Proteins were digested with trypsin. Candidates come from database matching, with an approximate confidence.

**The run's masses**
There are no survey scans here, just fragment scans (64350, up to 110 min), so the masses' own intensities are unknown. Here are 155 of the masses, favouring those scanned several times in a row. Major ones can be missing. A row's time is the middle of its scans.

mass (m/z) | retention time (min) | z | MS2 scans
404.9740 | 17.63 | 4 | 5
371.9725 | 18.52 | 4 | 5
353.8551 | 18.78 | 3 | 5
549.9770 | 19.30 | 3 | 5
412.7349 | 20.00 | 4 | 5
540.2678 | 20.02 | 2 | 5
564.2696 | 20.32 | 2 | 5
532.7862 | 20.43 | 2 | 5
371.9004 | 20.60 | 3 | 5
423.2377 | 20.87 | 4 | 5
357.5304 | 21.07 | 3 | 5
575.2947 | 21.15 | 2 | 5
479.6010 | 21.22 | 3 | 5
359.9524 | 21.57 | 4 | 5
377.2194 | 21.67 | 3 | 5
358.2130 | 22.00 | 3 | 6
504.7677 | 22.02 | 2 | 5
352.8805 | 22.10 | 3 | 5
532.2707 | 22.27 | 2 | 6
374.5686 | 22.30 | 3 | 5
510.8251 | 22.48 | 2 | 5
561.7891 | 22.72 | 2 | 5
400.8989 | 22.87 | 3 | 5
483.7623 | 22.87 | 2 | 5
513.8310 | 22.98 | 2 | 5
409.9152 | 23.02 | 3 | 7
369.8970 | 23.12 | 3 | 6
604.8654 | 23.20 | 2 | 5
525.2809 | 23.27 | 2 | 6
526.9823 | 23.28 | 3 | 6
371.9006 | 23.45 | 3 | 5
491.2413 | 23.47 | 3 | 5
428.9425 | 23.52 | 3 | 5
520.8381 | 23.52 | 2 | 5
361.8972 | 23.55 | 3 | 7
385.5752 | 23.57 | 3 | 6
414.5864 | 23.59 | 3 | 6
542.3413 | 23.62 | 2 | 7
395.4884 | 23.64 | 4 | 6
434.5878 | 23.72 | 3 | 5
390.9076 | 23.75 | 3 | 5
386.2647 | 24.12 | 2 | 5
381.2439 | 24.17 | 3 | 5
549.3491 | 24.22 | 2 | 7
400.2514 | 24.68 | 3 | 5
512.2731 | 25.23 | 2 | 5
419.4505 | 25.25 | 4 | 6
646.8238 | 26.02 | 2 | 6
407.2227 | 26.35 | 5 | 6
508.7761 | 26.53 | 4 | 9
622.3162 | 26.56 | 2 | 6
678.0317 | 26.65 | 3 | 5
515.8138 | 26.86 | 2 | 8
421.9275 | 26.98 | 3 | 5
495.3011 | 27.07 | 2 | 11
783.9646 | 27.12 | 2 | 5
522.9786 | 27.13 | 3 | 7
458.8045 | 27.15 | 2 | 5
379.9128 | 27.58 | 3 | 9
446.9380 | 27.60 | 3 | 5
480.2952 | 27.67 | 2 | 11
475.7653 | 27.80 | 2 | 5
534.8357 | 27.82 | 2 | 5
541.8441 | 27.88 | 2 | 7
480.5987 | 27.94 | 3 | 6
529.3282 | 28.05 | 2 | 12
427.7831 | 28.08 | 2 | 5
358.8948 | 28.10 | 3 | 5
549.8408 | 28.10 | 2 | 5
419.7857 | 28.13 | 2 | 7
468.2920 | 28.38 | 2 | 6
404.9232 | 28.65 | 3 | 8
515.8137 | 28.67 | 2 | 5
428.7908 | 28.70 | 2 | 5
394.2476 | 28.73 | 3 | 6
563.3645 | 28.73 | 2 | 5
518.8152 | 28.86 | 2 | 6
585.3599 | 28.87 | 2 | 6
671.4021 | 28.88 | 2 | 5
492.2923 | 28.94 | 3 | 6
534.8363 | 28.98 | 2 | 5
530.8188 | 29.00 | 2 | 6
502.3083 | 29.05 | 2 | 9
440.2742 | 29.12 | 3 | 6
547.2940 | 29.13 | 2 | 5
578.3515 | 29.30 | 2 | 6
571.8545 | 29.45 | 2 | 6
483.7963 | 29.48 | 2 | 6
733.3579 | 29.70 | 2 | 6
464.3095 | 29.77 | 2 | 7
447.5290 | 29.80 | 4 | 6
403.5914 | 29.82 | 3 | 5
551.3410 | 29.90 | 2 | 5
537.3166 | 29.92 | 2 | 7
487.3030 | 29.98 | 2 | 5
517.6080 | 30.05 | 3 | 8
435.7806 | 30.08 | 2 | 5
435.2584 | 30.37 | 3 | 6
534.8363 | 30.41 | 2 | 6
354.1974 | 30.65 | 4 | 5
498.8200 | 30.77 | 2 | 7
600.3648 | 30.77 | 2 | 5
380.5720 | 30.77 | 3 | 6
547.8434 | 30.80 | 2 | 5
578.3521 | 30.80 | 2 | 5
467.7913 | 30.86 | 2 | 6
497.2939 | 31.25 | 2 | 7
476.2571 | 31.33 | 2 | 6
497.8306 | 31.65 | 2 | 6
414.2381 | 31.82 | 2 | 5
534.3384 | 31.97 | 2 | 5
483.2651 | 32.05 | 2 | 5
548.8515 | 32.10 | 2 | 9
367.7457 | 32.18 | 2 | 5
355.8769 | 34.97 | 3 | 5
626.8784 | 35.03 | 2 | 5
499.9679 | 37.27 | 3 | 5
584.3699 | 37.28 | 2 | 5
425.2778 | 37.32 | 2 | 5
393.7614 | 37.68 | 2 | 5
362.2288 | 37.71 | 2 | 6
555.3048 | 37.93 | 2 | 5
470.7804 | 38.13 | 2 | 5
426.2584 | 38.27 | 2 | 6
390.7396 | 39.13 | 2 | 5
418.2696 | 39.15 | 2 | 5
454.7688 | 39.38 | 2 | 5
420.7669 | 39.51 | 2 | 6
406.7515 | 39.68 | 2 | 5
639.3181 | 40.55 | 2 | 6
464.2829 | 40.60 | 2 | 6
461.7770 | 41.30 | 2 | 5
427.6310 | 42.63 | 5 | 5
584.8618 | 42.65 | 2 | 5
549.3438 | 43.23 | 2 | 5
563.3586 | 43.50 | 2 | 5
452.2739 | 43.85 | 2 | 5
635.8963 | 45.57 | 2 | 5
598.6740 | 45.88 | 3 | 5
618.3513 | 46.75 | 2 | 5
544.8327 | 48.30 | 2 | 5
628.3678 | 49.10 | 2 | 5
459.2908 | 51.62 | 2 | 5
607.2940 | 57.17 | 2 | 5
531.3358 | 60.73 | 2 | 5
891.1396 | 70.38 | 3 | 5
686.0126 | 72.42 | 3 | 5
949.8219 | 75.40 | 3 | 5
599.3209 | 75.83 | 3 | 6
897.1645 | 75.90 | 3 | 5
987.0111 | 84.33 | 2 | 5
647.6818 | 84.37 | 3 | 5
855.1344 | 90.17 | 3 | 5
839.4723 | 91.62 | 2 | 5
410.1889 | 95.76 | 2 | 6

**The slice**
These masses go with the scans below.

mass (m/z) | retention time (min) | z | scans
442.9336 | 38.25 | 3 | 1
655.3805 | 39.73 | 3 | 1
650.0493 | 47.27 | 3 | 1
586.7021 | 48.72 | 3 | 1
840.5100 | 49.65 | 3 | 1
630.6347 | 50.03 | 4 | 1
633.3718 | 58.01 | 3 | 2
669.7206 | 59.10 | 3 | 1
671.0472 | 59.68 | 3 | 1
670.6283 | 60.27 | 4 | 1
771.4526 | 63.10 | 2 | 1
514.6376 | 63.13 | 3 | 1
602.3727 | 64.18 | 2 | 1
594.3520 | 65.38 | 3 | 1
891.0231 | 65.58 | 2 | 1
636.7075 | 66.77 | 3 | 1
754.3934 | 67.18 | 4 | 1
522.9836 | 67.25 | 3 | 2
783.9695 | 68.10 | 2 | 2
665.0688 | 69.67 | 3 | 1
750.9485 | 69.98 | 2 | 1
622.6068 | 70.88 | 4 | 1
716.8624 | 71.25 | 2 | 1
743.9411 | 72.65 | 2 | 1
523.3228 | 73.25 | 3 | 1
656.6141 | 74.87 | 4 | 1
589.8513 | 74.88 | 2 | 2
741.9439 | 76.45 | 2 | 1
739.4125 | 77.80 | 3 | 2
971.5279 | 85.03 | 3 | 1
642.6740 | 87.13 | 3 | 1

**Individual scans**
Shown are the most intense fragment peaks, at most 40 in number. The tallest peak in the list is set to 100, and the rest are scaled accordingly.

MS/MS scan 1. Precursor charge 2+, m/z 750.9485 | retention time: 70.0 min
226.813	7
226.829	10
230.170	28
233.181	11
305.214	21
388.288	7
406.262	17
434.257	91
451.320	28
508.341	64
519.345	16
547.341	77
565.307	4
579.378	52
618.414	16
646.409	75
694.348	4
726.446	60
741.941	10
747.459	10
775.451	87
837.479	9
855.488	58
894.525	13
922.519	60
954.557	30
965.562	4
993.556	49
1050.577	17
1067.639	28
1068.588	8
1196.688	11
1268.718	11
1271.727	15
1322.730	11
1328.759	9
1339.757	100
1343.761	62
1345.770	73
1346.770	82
Fragment annotation: cleaved tag 305.21, a1 406.26, b1 434.26, y1 451.32, y2 508.34, a2 519.35, b2 547.34, y3 579.38, a3 618.41, b3 646.41, y4 726.45, precursor-H2O++ 741.94, a4 747.46, b4 775.45, y5-H2O 837.48, y5 855.49, a5 894.53, b5 922.52, y6 954.56, a6 965.56, b6 993.56, b7 1050.58, y7 1067.64
Best hit: [TMTpro]-ELVEFAGK[TMTpro]
Probability: 0.99

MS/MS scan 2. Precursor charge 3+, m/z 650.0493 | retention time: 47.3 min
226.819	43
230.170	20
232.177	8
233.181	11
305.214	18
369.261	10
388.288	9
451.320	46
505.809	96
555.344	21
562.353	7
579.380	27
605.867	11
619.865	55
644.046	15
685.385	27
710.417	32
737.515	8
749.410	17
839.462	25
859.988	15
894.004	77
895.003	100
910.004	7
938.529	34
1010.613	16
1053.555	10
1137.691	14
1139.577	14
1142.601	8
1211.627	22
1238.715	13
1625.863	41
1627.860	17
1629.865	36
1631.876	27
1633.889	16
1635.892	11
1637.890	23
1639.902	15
Fragment annotation: cleaved tag 305.21, b1++ 369.26, y1 451.32, b4++ 505.81, b5++ 555.34, y2-NH3 562.35, y2 579.38, b6++ 619.87, precursor-H2O+++ 644.05, b7++ 685.39, y3 710.42, b1 737.52, b8++ 749.41, y4 839.46, y5 938.53, b4 1010.61, y6 1053.56, y8 1211.63, b6 1238.72
Best hit: [TMTpro]-K[TMTpro]SADVEMQK[TMTpro]
Probability: 0.99

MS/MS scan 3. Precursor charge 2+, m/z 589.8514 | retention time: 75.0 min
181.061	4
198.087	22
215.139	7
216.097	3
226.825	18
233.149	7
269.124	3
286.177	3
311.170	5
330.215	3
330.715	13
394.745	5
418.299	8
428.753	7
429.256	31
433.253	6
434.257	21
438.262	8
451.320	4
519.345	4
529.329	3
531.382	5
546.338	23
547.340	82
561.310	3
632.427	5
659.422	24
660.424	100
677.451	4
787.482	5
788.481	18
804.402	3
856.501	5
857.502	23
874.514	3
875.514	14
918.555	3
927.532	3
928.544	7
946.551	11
Fragment annotation: int QS-H2O 198.09, y2-H2O 215.14, int QS 216.10, y2 233.15, y3-H2O 286.18, b1 434.26, a2 519.35, b2-H2O 529.33, b2 547.34, a3 632.43, b3 660.42, b4 788.48, b5-H2O 857.50, b5 875.51, a6 918.56, b6-H2O 928.54, b6 946.55
Best hit: [TMTpro]-ELLQSALT
Probability: 0.99

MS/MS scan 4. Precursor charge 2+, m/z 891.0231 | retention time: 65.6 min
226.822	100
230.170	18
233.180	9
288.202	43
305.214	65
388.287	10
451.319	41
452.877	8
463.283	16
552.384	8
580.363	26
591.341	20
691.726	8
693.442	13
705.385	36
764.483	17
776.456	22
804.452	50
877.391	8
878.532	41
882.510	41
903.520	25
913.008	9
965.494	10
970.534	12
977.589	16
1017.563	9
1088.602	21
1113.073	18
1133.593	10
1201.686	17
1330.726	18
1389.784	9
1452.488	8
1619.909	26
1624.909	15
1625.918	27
Fragment annotation: cleaved tag 305.21, y1 451.32, b2 463.28, y2 580.36, b3 591.34, y3 693.44, b4 705.39, y4 764.48, a5 776.46, b5 804.45, y5 878.53, precursor-NH3++ 882.51, b6 903.52, y6 977.59, b7 1017.56, b8 1088.60, b9 1201.69, b10 1330.73
Best hit: [TMTpro]-SAQNVVNALEK[TMTpro]
Probability: 0.99

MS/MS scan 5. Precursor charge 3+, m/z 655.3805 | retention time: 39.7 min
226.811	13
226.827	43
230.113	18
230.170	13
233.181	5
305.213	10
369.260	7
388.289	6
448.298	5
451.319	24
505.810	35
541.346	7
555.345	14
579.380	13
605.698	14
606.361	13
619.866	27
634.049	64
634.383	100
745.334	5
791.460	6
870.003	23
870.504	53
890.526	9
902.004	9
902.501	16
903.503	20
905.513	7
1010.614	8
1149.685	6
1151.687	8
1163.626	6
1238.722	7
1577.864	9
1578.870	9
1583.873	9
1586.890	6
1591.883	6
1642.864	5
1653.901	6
Relative to scan 2, the neutral mass is about 15.99 Da heavier. Shared peaks include scan 2's b1++, b4, b4++, b5++, b6, b6++, y1 and y2.
Fragment annotation: cleaved tag 305.21, b1++ 369.26, b3++ 448.30, y1 451.32, b4++ 505.81, b5++ 555.35, y2 579.38, b6++ 619.87, precursor-CH4SO+++ 634.05, precursor-CH4SO+++ 13C 634.38, y4-CH4SO 791.46, y5-CH4SO 890.53, b4 1010.61, y8-CH4SO 1163.63, b6 1238.72
Best hit: [TMTpro]-K[TMTpro]SADVEM[Oxidation]QK[TMTpro]
Probability: 0.99

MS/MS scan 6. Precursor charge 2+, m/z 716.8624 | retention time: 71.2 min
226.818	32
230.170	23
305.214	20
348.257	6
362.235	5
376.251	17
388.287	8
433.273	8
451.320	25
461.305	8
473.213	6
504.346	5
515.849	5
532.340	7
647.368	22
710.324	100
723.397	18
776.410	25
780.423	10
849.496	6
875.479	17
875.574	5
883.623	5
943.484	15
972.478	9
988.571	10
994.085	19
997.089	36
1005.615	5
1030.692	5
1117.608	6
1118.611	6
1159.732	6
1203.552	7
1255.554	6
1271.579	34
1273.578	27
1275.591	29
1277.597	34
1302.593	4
Fragment annotation: cleaved tag 305.21, b1 362.24, b2 461.31, y3-NH3 473.21, y5 710.32, b4 723.40, b5 780.42, b6 943.48
Best hit: [TMTpro]-GVFDGYWER
Probability: 0.99
Looks chimeric with: [TMTpro]-AGVDEVIEFK[TMTpro]K[TMTpro], charge 3, m/z 716.43; its peaks: b2 433.27, y1 451.32, b3 532.34, b4 647.37, b5 776.41, b6 875.48, y2 883.62, y3 1030.69, b8 1117.61, y4 1159.73

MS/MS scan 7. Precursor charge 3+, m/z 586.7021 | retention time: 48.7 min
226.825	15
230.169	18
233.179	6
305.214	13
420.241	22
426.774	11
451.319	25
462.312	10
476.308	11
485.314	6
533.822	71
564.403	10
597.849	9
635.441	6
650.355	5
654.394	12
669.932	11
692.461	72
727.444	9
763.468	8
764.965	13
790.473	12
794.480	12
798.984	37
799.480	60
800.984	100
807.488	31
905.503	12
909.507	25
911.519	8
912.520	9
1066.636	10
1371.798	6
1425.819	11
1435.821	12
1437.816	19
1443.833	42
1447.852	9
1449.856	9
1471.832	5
Fragment annotation: cleaved tag 305.21, b1 420.24, b2++ 426.77, y1 451.32, b3++ 476.31, b4++ 533.82, y2 564.40, b6++ 597.85, y3 635.44, b7++ 654.39, y7++ 669.93, y4 692.46, y5 807.49, b4 1066.64
Best hit: [TMTpro]-DK[TMTpro]VN[Deamidated]GALK[TMTpro]
Probability: 0.99

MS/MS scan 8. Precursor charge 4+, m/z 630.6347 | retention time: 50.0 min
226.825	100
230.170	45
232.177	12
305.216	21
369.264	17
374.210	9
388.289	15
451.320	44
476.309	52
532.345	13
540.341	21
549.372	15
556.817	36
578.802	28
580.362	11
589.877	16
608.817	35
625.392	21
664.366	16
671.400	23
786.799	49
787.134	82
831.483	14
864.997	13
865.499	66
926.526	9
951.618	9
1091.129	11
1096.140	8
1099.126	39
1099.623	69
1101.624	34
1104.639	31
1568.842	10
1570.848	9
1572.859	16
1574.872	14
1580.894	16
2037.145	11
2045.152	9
Fragment annotation: cleaved tag 305.22, b1++ 369.26, y1 451.32, b3++ 476.31, b4++ 540.34, y2 580.36, b5++ 589.88, b6++ 625.39, y6++ 671.40, b3 951.62
Best hit: [TMTpro]-K[TMTpro]VDQVAEEK[TMTpro]EK[TMTpro]
Probability: 0.99

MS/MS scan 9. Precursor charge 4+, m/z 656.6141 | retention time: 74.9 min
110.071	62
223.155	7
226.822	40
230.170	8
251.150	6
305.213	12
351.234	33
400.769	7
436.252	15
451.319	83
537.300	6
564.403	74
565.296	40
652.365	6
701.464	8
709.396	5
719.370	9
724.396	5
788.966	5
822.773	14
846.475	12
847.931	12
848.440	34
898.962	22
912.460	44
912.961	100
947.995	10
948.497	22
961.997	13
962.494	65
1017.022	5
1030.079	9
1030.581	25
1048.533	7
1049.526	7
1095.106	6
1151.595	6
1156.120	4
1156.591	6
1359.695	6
Fragment annotation: imm. H 110.07, int HL-CO 223.16, int HL 251.15, cleaved tag 305.21, y3++ 351.23, y4++ 400.77, b1 436.25, y1 451.32, a2 537.30, y2 564.40, b2 565.30, y3 701.46, b4 719.37, b12++ 847.93, b13++ 912.46, b14++ 962.00, y15++ 1030.08, b7 1048.53
Best hit: [TMTpro]-MEPGTIDVIRYDEVHLK[TMTpro]
Probability: 0.99

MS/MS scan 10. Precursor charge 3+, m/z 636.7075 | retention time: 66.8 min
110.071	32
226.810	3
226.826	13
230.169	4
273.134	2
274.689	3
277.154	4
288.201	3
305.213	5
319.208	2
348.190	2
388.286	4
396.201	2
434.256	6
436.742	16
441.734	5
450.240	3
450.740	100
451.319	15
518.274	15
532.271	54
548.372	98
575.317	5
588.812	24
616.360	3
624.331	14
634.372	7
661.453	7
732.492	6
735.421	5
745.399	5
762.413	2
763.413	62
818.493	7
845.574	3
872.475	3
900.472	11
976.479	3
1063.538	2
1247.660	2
Fragment annotation: imm. H 110.07, y2++ 274.69, int YL 277.15, cleaved tag 305.21, int YLA 348.19, b1 434.26, b5-H2O++ 441.73, b5++ 450.74, y1 451.32, b6++ 532.27, y2 548.37, b7++ 588.81, b3-H2O 616.36, b8++ 624.33, b3 634.37, y3 661.45, y4 732.49, a4 735.42, b4-H2O 745.40, b4 763.41, y5 845.57, a5 872.48, b5 900.47, b6 1063.54, b8 1247.66
Best hit: [TMTpro]-EISEHYLAIPK[TMTpro]
Probability: 0.99

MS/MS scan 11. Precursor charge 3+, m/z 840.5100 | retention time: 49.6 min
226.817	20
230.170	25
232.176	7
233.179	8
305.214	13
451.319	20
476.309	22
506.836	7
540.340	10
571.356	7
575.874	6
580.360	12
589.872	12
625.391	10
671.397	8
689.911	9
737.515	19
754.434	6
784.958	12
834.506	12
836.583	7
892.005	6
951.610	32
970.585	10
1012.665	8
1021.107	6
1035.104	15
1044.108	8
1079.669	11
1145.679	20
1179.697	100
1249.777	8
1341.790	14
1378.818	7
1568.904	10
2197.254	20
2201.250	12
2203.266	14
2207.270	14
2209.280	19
Same neutral mass as scan 8, in a different charge state and at about the same time. The peaks in common include that scan's b3, b3++, b4++, b5++, b6++, y1, y2 and y6++.
Fragment annotation: cleaved tag 305.21, y1 451.32, b3++ 476.31, y3++ 506.84, b4++ 540.34, y4++ 571.36, y2 580.36, b5++ 589.87, b6++ 625.39, y6++ 671.40, b7++ 689.91, b1 737.52, b8++ 754.43, y8++ 784.96, precursor-H2O+++ 834.51, b2 836.58, y10++ 892.01, b3 951.61, b9++ 970.59, y3 1012.67, b10++ 1035.10, b4 1079.67, b6 1249.78, y6 1341.79, b7 1378.82, y8 1568.90
Best hit: [TMTpro]-K[TMTpro]VDQVAEEK[TMTpro]EK[TMTpro]
Probability: 0.99

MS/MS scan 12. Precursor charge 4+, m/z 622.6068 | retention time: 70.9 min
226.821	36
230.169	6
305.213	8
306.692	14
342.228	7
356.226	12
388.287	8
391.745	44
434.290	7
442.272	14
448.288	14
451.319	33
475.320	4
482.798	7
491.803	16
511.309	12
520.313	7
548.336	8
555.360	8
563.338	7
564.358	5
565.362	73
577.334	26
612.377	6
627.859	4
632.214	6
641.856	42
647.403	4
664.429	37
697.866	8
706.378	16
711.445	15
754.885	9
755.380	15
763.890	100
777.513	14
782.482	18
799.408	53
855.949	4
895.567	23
Fragment annotation: cleaved tag 305.21, b3++ 306.69, b4++ 356.23, b5++ 391.75, y1-NH3 434.29, b1 442.27, b6++ 448.29, y1 451.32, b7-H2O++ 482.80, b7++ 491.80, b8-H2O++ 511.31, b8++ 520.31, y2-NH3 548.34, b2 555.36, y2 565.36, b9++ 577.33, b3 612.38, b10++ 641.86, y3-NH3 647.40, y3 664.43, b11-NH3++ 697.87, b11++ 706.38, b4 711.45, b12-H2O++ 754.89, b12-NH3++ 755.38, b12++ 763.89, y4 777.51, b5 782.48, b13++ 799.41, b14++ 855.95, b6 895.57
Best hit: [TMTpro]-HIGVAISGNEEDALLVNK[TMTpro]
Probability: 0.99

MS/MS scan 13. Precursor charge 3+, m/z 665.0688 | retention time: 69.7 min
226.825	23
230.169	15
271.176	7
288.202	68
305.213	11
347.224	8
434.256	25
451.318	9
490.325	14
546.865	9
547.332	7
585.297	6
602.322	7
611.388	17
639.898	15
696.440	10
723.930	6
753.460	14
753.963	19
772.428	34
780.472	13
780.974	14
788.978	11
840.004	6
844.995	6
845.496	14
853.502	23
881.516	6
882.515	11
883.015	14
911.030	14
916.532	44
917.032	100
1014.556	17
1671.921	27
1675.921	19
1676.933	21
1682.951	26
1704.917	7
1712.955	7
Fragment annotation: y2-NH3 271.18, y2 288.20, cleaved tag 305.21, b1 434.26, b3++ 490.33, b4++ 546.87, y5-NH3 585.30, y5 602.32, b5++ 611.39, b6++ 639.90, b7++ 696.44, y10++ 723.93, b8++ 753.46, b8++ 13C 753.96, y7 772.43, y11++ 780.47, y11++ 13C 780.97, b9++ 788.98, b10-NH3++ 845.00, b10++ 853.50, y9 1014.56
Best hit: [TMTpro]-ELK[TMTpro]LEGLNAEIR
Probability: 0.99

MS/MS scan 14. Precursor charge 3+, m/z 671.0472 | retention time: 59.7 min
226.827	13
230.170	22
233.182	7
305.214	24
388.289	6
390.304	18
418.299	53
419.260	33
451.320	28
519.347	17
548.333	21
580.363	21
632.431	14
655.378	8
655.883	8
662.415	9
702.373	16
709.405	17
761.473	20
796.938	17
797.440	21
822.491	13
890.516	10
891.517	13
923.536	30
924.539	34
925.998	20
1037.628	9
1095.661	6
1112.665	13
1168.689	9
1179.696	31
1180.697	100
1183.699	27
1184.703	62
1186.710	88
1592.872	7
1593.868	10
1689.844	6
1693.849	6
Fragment annotation: cleaved tag 305.21, b1 419.26, y6++ 548.33, y8++ 655.38, y8++ 13C 655.88, b4 702.37, y11++ 796.94, y11++ 13C 797.44, y6 1095.66, y11 1592.87, y11 13C 1593.87
Best hit: [TMTpro]-NPADVDFNNLK[TMTpro]R
Probability: 0.90

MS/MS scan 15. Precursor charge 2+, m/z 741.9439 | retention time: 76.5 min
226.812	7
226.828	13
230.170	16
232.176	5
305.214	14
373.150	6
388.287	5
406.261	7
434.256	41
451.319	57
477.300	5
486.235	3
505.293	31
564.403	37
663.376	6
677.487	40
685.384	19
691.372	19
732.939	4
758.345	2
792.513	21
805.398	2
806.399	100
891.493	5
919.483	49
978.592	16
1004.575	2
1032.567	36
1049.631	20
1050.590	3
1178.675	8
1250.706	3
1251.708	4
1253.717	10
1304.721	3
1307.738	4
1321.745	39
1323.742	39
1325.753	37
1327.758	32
Fragment annotation: cleaved tag 305.21, int AWD 373.15, a1 406.26, b1 434.26, y1 451.32, a2 477.30, int AWDI 486.24, b2 505.29, y2 564.40, a3 663.38, y3 677.49, b3 691.37, precursor-H2O++ 732.94, y4 792.51, b4 806.40, a5 891.49, b5 919.48, y5 978.59, a6 1004.58, b6 1032.57, y6 1049.63
Best hit: [TMTpro]-EAWDIIK[TMTpro]
Probability: 0.99

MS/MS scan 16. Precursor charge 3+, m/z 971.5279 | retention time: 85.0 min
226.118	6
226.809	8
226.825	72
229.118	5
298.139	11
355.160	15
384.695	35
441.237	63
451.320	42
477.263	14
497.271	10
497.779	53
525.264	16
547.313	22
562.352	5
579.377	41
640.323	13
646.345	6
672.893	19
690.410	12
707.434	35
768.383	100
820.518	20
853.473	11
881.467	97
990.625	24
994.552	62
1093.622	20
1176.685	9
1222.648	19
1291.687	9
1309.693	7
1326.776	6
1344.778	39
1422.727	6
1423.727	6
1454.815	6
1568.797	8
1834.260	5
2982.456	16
Fragment annotation: int QP 226.12, int VE 229.12, int PAGE 355.16, y1 451.32, b2 477.26, int PAGEGL 525.26, y2-NH3 562.35, y2 579.38, b3 640.32, y10++ 672.89, y3-NH3 690.41, y3 707.43, b4 768.38, y4 820.52, a5 853.47, b5 881.47, y6 990.63, b6 994.55, b7 1093.62, y8 1176.69, b8 1222.65, b9-H2O 1291.69, b9 1309.69, y10-H2O 1326.78, y10 1344.78, b10-H2O 1422.73, b10-H2O 13C 1423.73, y11-H2O 1454.82, b11 1568.80
Best hit: [TMTpro]-GDYQIIVESMQPAGEGLLQQK[TMTpro]
Probability: 0.99

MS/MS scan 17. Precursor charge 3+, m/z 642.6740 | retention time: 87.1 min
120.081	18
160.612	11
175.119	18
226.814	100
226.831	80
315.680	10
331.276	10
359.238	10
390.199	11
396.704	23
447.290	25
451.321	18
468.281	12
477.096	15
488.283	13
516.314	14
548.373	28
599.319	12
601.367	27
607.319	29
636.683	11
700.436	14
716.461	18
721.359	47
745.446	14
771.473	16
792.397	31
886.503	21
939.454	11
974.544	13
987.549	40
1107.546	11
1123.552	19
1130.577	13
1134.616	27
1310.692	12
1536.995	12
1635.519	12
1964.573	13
Fragment annotation: imm. F 120.08, y1 175.12, y3 359.24, b2 447.29, y4 488.28, y5 601.37, b3 607.32, y6 700.44, b4 721.36, y7 771.47, b5 792.40, y8 886.50, y9 987.55, y10 1134.62
Best hit: [TMTpro]-AAC[Carbamidomethyl]NAFTDAVLEIAR
Probability: 0.99

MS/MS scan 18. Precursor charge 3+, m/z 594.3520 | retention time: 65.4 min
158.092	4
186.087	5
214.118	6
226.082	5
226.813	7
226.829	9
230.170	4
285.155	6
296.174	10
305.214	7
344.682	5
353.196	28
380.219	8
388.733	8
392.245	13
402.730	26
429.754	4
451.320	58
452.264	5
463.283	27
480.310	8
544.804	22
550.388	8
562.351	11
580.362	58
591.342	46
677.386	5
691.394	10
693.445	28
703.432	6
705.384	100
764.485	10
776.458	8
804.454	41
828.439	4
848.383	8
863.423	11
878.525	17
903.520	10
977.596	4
The same neutral mass as scan 4, at another charge and at about the same time. The peaks in common include that scan's b5, b6, y1, y2, y3, y4, y5 and y6.
Fragment annotation: int NA-CO 158.09, int NA 186.09, int NV 214.12, int VNA 285.16, cleaved tag 305.21, b1 392.25, y1 451.32, b2 463.28, y2-H2O 562.35, y2 580.36, b3 591.34, a4 677.39, y3 693.45, b4 705.38, y4 764.49, a5 776.46, b5 804.45, y5 878.53, b6 903.52, y6 977.60
Best hit: [TMTpro]-SAQNVVNALEK[TMTpro]
Probability: 0.99

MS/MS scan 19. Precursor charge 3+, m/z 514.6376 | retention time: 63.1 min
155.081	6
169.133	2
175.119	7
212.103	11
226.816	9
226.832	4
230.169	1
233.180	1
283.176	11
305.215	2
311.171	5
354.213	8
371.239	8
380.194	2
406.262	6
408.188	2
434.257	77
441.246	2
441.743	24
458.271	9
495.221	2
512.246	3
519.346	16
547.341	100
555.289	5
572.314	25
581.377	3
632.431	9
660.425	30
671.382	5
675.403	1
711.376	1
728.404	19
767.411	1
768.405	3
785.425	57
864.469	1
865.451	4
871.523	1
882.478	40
Fragment annotation: int PG 155.08, y1 175.12, int PGG 212.10, cleaved tag 305.22, int PGGV 311.17, y3-NH3 354.21, y3 371.24, a1 406.26, b1 434.26, y4-NH3 441.25, y9++ 441.74, y4 458.27, int PGGVNS 512.25, a2 519.35, b2 547.34, y5-NH3 555.29, y5 572.31, a3 632.43, b3 660.43, y6 671.38, y7-NH3 711.38, y7 728.40, y8-H2O 767.41, y8-NH3 768.41, y8 785.43, y9-H2O 864.47, y9-NH3 865.45, b6 871.52, y9 882.48
Best hit: [TMTpro]-ELIPGGVNSPVR
Probability: 0.99

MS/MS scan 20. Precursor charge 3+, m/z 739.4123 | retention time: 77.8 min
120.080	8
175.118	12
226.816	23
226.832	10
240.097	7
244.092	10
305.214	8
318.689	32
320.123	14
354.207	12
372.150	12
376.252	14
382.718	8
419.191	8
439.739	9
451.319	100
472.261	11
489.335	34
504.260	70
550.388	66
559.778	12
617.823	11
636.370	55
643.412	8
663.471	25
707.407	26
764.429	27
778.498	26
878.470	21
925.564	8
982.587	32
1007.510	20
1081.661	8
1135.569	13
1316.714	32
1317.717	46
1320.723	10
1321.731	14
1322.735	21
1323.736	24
Fragment annotation: imm. F 120.08, int NE 244.09, cleaved tag 305.21, int GFD 320.12, int NEQ 372.15, b1 376.25, int VGFD 419.19, y1 451.32, b2 489.34, y2 550.39, b3 636.37, b4-CH4SO 643.41, y3 663.47, b4 707.41, b5 764.43, y4 778.50, b6 878.47, y5 925.56, y6 982.59, b7 1007.51, y7 1081.66, b8 1135.57, y9-NH3 1321.73, y9-NH3 13C 1322.74, y9-NH3 13C2 1323.74
Best hit: [TMTpro]-ALM[Oxidation]AGNEQVGFDLVK[TMTpro]
Probability: 0.99

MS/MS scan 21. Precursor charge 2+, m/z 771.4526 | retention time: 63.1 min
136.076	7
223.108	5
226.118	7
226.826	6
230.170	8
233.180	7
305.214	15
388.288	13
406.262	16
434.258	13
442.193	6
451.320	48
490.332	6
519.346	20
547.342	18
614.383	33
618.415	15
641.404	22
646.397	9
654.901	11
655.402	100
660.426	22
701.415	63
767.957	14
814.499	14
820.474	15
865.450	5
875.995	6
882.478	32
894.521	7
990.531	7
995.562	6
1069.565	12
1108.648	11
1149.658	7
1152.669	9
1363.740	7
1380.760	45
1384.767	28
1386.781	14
The same neutral mass as scan 19, in a different charge state and at about the same time. Recurring here: that scan's b1, b2, b3 and y9.
Fragment annotation: cleaved tag 305.21, a1 406.26, b1 434.26, a2 519.35, b2 547.34, b3 660.43, b5 814.50, y9-NH3 865.45, y9 882.48, y10 995.56, y11 1108.65
Best hit: [TMTpro]-ELIPGGVNSPVR
Probability: 0.90

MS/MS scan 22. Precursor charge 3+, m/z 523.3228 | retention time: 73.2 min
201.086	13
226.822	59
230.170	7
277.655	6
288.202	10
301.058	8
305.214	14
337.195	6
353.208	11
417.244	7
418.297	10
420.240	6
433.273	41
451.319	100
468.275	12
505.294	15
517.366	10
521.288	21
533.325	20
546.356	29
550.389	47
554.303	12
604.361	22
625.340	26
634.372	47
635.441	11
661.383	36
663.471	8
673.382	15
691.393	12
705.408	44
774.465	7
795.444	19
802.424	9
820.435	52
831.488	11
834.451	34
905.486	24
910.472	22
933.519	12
Fragment annotation: cleaved tag 305.21, b1 420.24, y1 451.32, b2 521.29, y2 550.39, b3 634.37, y3 663.47, b4 705.41, b5 834.45, b6 905.49
Best hit: [TMTpro]-DTLAEALVK[TMTpro]
Probability: 0.99
Looks chimeric with: [TMTpro]-QLIDGIAHELR, charge 3, m/z 523.64; its peaks: y2 288.20, y3 417.24, b2 546.36, y4 554.30, y5 625.34, b4 774.47, y7 795.44, b5 831.49, y8 910.47

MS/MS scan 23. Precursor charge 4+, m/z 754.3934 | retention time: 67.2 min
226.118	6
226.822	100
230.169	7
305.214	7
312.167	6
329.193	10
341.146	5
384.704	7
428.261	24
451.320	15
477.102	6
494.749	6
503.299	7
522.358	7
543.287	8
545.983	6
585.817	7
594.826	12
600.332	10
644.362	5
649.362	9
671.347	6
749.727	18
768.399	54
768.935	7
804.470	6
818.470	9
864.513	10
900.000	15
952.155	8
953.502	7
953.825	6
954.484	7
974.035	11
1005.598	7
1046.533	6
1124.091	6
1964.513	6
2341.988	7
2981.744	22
Fragment annotation: int PQ 226.12, cleaved tag 305.21, y3-NH3 312.17, y3 329.19, int DPQ 341.15, y7++ 384.70, y4 428.26, y5 543.29, b9+++ 545.98, b10+++ 600.33, b11+++ 649.36, y6 671.35, b13+++ 749.73, y7 768.40, b8++ 768.94, b9++ 818.47, b10++ 900.00, b13++ 1124.09
Best hit: [TMTpro]-K[TMTpro]PTDRDSQVYFWDPQDVPGR
Probability: 0.90

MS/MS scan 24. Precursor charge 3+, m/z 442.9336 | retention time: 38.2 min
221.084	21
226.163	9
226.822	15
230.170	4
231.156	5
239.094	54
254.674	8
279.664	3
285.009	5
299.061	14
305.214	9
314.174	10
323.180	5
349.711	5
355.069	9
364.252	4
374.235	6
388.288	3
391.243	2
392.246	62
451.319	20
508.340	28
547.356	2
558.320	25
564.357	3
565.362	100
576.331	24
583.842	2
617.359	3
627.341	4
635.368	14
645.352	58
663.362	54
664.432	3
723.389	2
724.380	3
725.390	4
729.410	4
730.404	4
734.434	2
Fragment annotation: y1++ 226.16, y2++ 254.67, cleaved tag 305.21, a1 364.25, b1 392.25, y1 451.32, y2 508.34, b3-H2O 558.32, y3 565.36, b3 576.33, a4 635.37, b4-H2O 645.35, b4 663.36, y4 664.43, y5-NH3 734.43
Best hit: [TMTpro]-SPSSVGGK[TMTpro]
Probability: 0.99

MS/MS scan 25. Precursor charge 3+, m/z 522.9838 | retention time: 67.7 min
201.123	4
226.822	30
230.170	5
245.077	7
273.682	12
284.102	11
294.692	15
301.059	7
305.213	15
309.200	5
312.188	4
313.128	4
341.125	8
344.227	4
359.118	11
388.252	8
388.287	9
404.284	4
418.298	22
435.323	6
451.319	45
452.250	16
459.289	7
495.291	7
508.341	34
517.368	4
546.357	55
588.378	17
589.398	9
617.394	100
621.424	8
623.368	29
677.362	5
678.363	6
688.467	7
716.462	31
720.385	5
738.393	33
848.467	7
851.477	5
Fragment annotation: cleaved tag 305.21, y3++ 312.19, b1 418.30, y1 451.32, y2 508.34, b2 546.36, a3 589.40, b3 617.39, y3 623.37, a4 688.47, b4 716.46, y4-H2O 720.39, y4 738.39, y5 851.48
Best hit: [TMTpro]-LQAVLDN[Deamidated]GK[TMTpro]
Probability: 0.99

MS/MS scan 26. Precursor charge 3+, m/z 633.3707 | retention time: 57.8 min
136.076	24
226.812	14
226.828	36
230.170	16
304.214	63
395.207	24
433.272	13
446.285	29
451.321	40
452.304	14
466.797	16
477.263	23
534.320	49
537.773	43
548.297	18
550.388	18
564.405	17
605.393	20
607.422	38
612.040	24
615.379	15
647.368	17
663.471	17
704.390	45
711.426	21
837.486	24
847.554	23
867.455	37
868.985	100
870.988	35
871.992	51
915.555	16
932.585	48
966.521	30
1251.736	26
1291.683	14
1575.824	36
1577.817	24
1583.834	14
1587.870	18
Fragment annotation: imm. Y 136.08, y2++ 304.21, y5++ 466.80, b2 477.26, b3 548.30, y2 607.42, b4 647.37, b5 704.39, y10++ 711.43, b6 867.46, y5-NH3 915.56, y5 932.59, b7 966.52, y8 1251.74, b10 1291.68
Best hit: [TMTpro]-GDAVGYVPLDK[TMTpro]R
Probability: 0.99

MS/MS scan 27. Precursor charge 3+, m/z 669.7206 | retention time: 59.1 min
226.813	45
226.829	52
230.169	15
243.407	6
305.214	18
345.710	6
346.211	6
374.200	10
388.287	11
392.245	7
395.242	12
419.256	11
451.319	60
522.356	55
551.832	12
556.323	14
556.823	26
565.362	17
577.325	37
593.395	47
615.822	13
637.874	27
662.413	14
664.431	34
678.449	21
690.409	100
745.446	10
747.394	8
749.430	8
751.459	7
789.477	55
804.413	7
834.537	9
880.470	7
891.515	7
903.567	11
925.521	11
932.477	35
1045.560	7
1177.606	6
Fragment annotation: cleaved tag 305.21, b1 419.26, y1 451.32, y2 565.36, y3 678.45, b4 747.39, b5 804.41, y5 834.54, b6 932.48, b7 1045.56
Best hit: [TMTpro]-NVNDGQIQGVINK[TMTpro]
Probability: 0.99

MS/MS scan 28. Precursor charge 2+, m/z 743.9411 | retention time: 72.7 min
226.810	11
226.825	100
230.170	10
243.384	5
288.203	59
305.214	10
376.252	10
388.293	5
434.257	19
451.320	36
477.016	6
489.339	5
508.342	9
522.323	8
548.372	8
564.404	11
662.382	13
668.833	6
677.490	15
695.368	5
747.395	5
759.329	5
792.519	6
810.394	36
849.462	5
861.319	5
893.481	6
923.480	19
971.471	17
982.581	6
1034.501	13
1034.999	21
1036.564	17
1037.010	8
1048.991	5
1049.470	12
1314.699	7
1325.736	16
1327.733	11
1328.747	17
Compared with scan 15, the neutral mass is about 3.99 Da heavier. The peaks in common include scan 15's b1, y1, y2, y3 and y4. Shifted by that mass: scan 15's b3 to 695.37, b4 to 810.39, b5 to 923.48, b6 to 1036.56, y5 to 982.58.
Fragment annotation: cleaved tag 305.21, b1 434.26, y1 451.32, y2 564.40, y3 677.49, b3 695.37, y4 792.52, b4 810.39, b5 923.48, y5 982.58, b6 1036.56
Best hit: [TMTpro]-EAW[Trp->Kynurenin]DIIK[TMTpro]
Probability: 0.90

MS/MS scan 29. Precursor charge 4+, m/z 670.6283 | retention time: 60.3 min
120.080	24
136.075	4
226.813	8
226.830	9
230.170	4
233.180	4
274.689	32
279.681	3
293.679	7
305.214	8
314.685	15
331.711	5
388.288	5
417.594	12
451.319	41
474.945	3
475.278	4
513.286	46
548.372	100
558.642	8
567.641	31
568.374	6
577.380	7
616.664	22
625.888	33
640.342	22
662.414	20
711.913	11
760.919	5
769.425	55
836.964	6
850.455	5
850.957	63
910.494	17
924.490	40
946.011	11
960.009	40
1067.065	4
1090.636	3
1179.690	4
Fragment annotation: imm. F 120.08, imm. Y 136.08, y2++ 274.69, cleaved tag 305.21, y3++ 331.71, b5+++ 417.59, y1 451.32, b7+++ 474.95, b7+++ 13C 475.28, b8+++ 513.29, y2 548.37, b9+++ 567.64, b4++ 568.37, b10+++ 616.66, b5++ 625.89, b11+++ 640.34, y3 662.41, b7++ 711.91, b8-NH3++ 760.92, b8++ 769.43, b9++ 850.96, b10++ 924.49, b11++ 960.01
Best hit: [TMTpro]-K[TMTpro]RLEN[Deamidated]GDDYFAVNPK[TMTpro]
Probability: 0.99

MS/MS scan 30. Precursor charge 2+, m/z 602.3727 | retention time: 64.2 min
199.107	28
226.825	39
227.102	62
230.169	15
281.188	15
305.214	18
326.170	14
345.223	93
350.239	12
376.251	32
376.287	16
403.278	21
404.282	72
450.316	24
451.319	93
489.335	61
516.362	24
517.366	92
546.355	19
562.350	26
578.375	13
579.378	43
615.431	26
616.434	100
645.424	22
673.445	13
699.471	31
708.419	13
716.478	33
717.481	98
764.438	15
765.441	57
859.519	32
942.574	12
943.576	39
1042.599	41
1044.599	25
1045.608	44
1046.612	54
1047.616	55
Fragment annotation: cleaved tag 305.21, y3 345.22, b3 546.36, b4 645.42, b6 859.52
Best hit: [TMTpro]-GAIVVDLGR
Probability: 0.90
Looks chimeric with: [TMTpro]-VIVTPEVGEQK[TMTpro], charge 3, m/z 603.03; its peaks: y1 451.32, b2 517.37, y2 579.38, b3 616.43, y3 708.42, b4 717.48, y4 765.44, b6 943.58

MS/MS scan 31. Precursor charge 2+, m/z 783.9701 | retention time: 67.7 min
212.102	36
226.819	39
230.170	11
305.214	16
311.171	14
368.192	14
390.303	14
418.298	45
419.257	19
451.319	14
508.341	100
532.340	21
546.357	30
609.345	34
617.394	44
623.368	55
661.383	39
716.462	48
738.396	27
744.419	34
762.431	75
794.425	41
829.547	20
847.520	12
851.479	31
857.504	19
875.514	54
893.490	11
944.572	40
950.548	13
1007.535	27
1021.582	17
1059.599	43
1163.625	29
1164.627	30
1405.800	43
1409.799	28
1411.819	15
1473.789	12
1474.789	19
The same neutral mass as scan 25, in a different charge state and at about the same time. Recurring here: that scan's b2, b3, b4, y1, y2, y3, y4 and y5.
Fragment annotation: cleaved tag 305.21, a1 390.30, b1 418.30, y1 451.32, y2 508.34, b2 546.36, b3 617.39, y3 623.37, b4 716.46, y4 738.40, b5 829.55, y5 851.48, b6 944.57, y6 950.55, y7 1021.58, b7 1059.60
Best hit: [TMTpro]-LQAVLDN[Deamidated]GK[TMTpro]
Probability: 0.99

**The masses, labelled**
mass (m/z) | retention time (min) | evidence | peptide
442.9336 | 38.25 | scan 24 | [TMTpro]-SPSSVGGK[TMTpro]
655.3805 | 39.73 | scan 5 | [TMTpro]-K[TMTpro]SADVEM[Oxidation]QK[TMTpro]
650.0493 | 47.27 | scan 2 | [TMTpro]-K[TMTpro]SADVEMQK[TMTpro]
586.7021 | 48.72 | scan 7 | [TMTpro]-DK[TMTpro]VN[Deamidated]GALK[TMTpro]
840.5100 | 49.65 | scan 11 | [TMTpro]-K[TMTpro]VDQVAEEK[TMTpro]EK[TMTpro]
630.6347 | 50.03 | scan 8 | [TMTpro]-K[TMTpro]VDQVAEEK[TMTpro]EK[TMTpro]
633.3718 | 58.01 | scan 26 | [TMTpro]-GDAVGYVPLDK[TMTpro]R
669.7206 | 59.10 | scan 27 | [TMTpro]-NVNDGQIQGVINK[TMTpro]
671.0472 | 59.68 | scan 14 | [TMTpro]-NPADVDFNNLK[TMTpro]R
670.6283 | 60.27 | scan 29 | [TMTpro]-K[TMTpro]RLEN[Deamidated]GDDYFAVNPK[TMTpro]
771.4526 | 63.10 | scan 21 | [TMTpro]-ELIPGGVNSPVR
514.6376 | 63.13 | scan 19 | [TMTpro]-ELIPGGVNSPVR
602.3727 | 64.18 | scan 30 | [TMTpro]-GAIVVDLGR
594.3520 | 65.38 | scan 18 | [TMTpro]-SAQNVVNALEK[TMTpro]
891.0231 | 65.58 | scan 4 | [TMTpro]-SAQNVVNALEK[TMTpro]
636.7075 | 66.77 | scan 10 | [TMTpro]-EISEHYLAIPK[TMTpro]
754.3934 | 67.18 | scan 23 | [TMTpro]-K[TMTpro]PTDRDSQVYFWDPQDVPGR
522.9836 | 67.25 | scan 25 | [TMTpro]-LQAVLDN[Deamidated]GK[TMTpro]
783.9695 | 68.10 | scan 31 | [TMTpro]-LQAVLDN[Deamidated]GK[TMTpro]
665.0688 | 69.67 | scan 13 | [TMTpro]-ELK[TMTpro]LEGLNAEIR
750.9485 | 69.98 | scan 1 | [TMTpro]-ELVEFAGK[TMTpro]
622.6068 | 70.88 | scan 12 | [TMTpro]-HIGVAISGNEEDALLVNK[TMTpro]
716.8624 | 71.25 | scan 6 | [TMTpro]-GVFDGYWER
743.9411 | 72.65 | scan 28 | [TMTpro]-EAW[Trp->Kynurenin]DIIK[TMTpro]
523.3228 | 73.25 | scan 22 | [TMTpro]-DTLAEALVK[TMTpro]
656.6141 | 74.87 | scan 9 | [TMTpro]-MEPGTIDVIRYDEVHLK[TMTpro]
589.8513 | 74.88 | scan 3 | [TMTpro]-ELLQSALT
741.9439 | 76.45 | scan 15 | [TMTpro]-EAWDIIK[TMTpro]
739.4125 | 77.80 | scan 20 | [TMTpro]-ALM[Oxidation]AGNEQVGFDLVK[TMTpro]
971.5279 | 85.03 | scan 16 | [TMTpro]-GDYQIIVESMQPAGEGLLQQK[TMTpro]
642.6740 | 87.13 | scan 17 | [TMTpro]-AAC[Carbamidomethyl]NAFTDAVLEIAR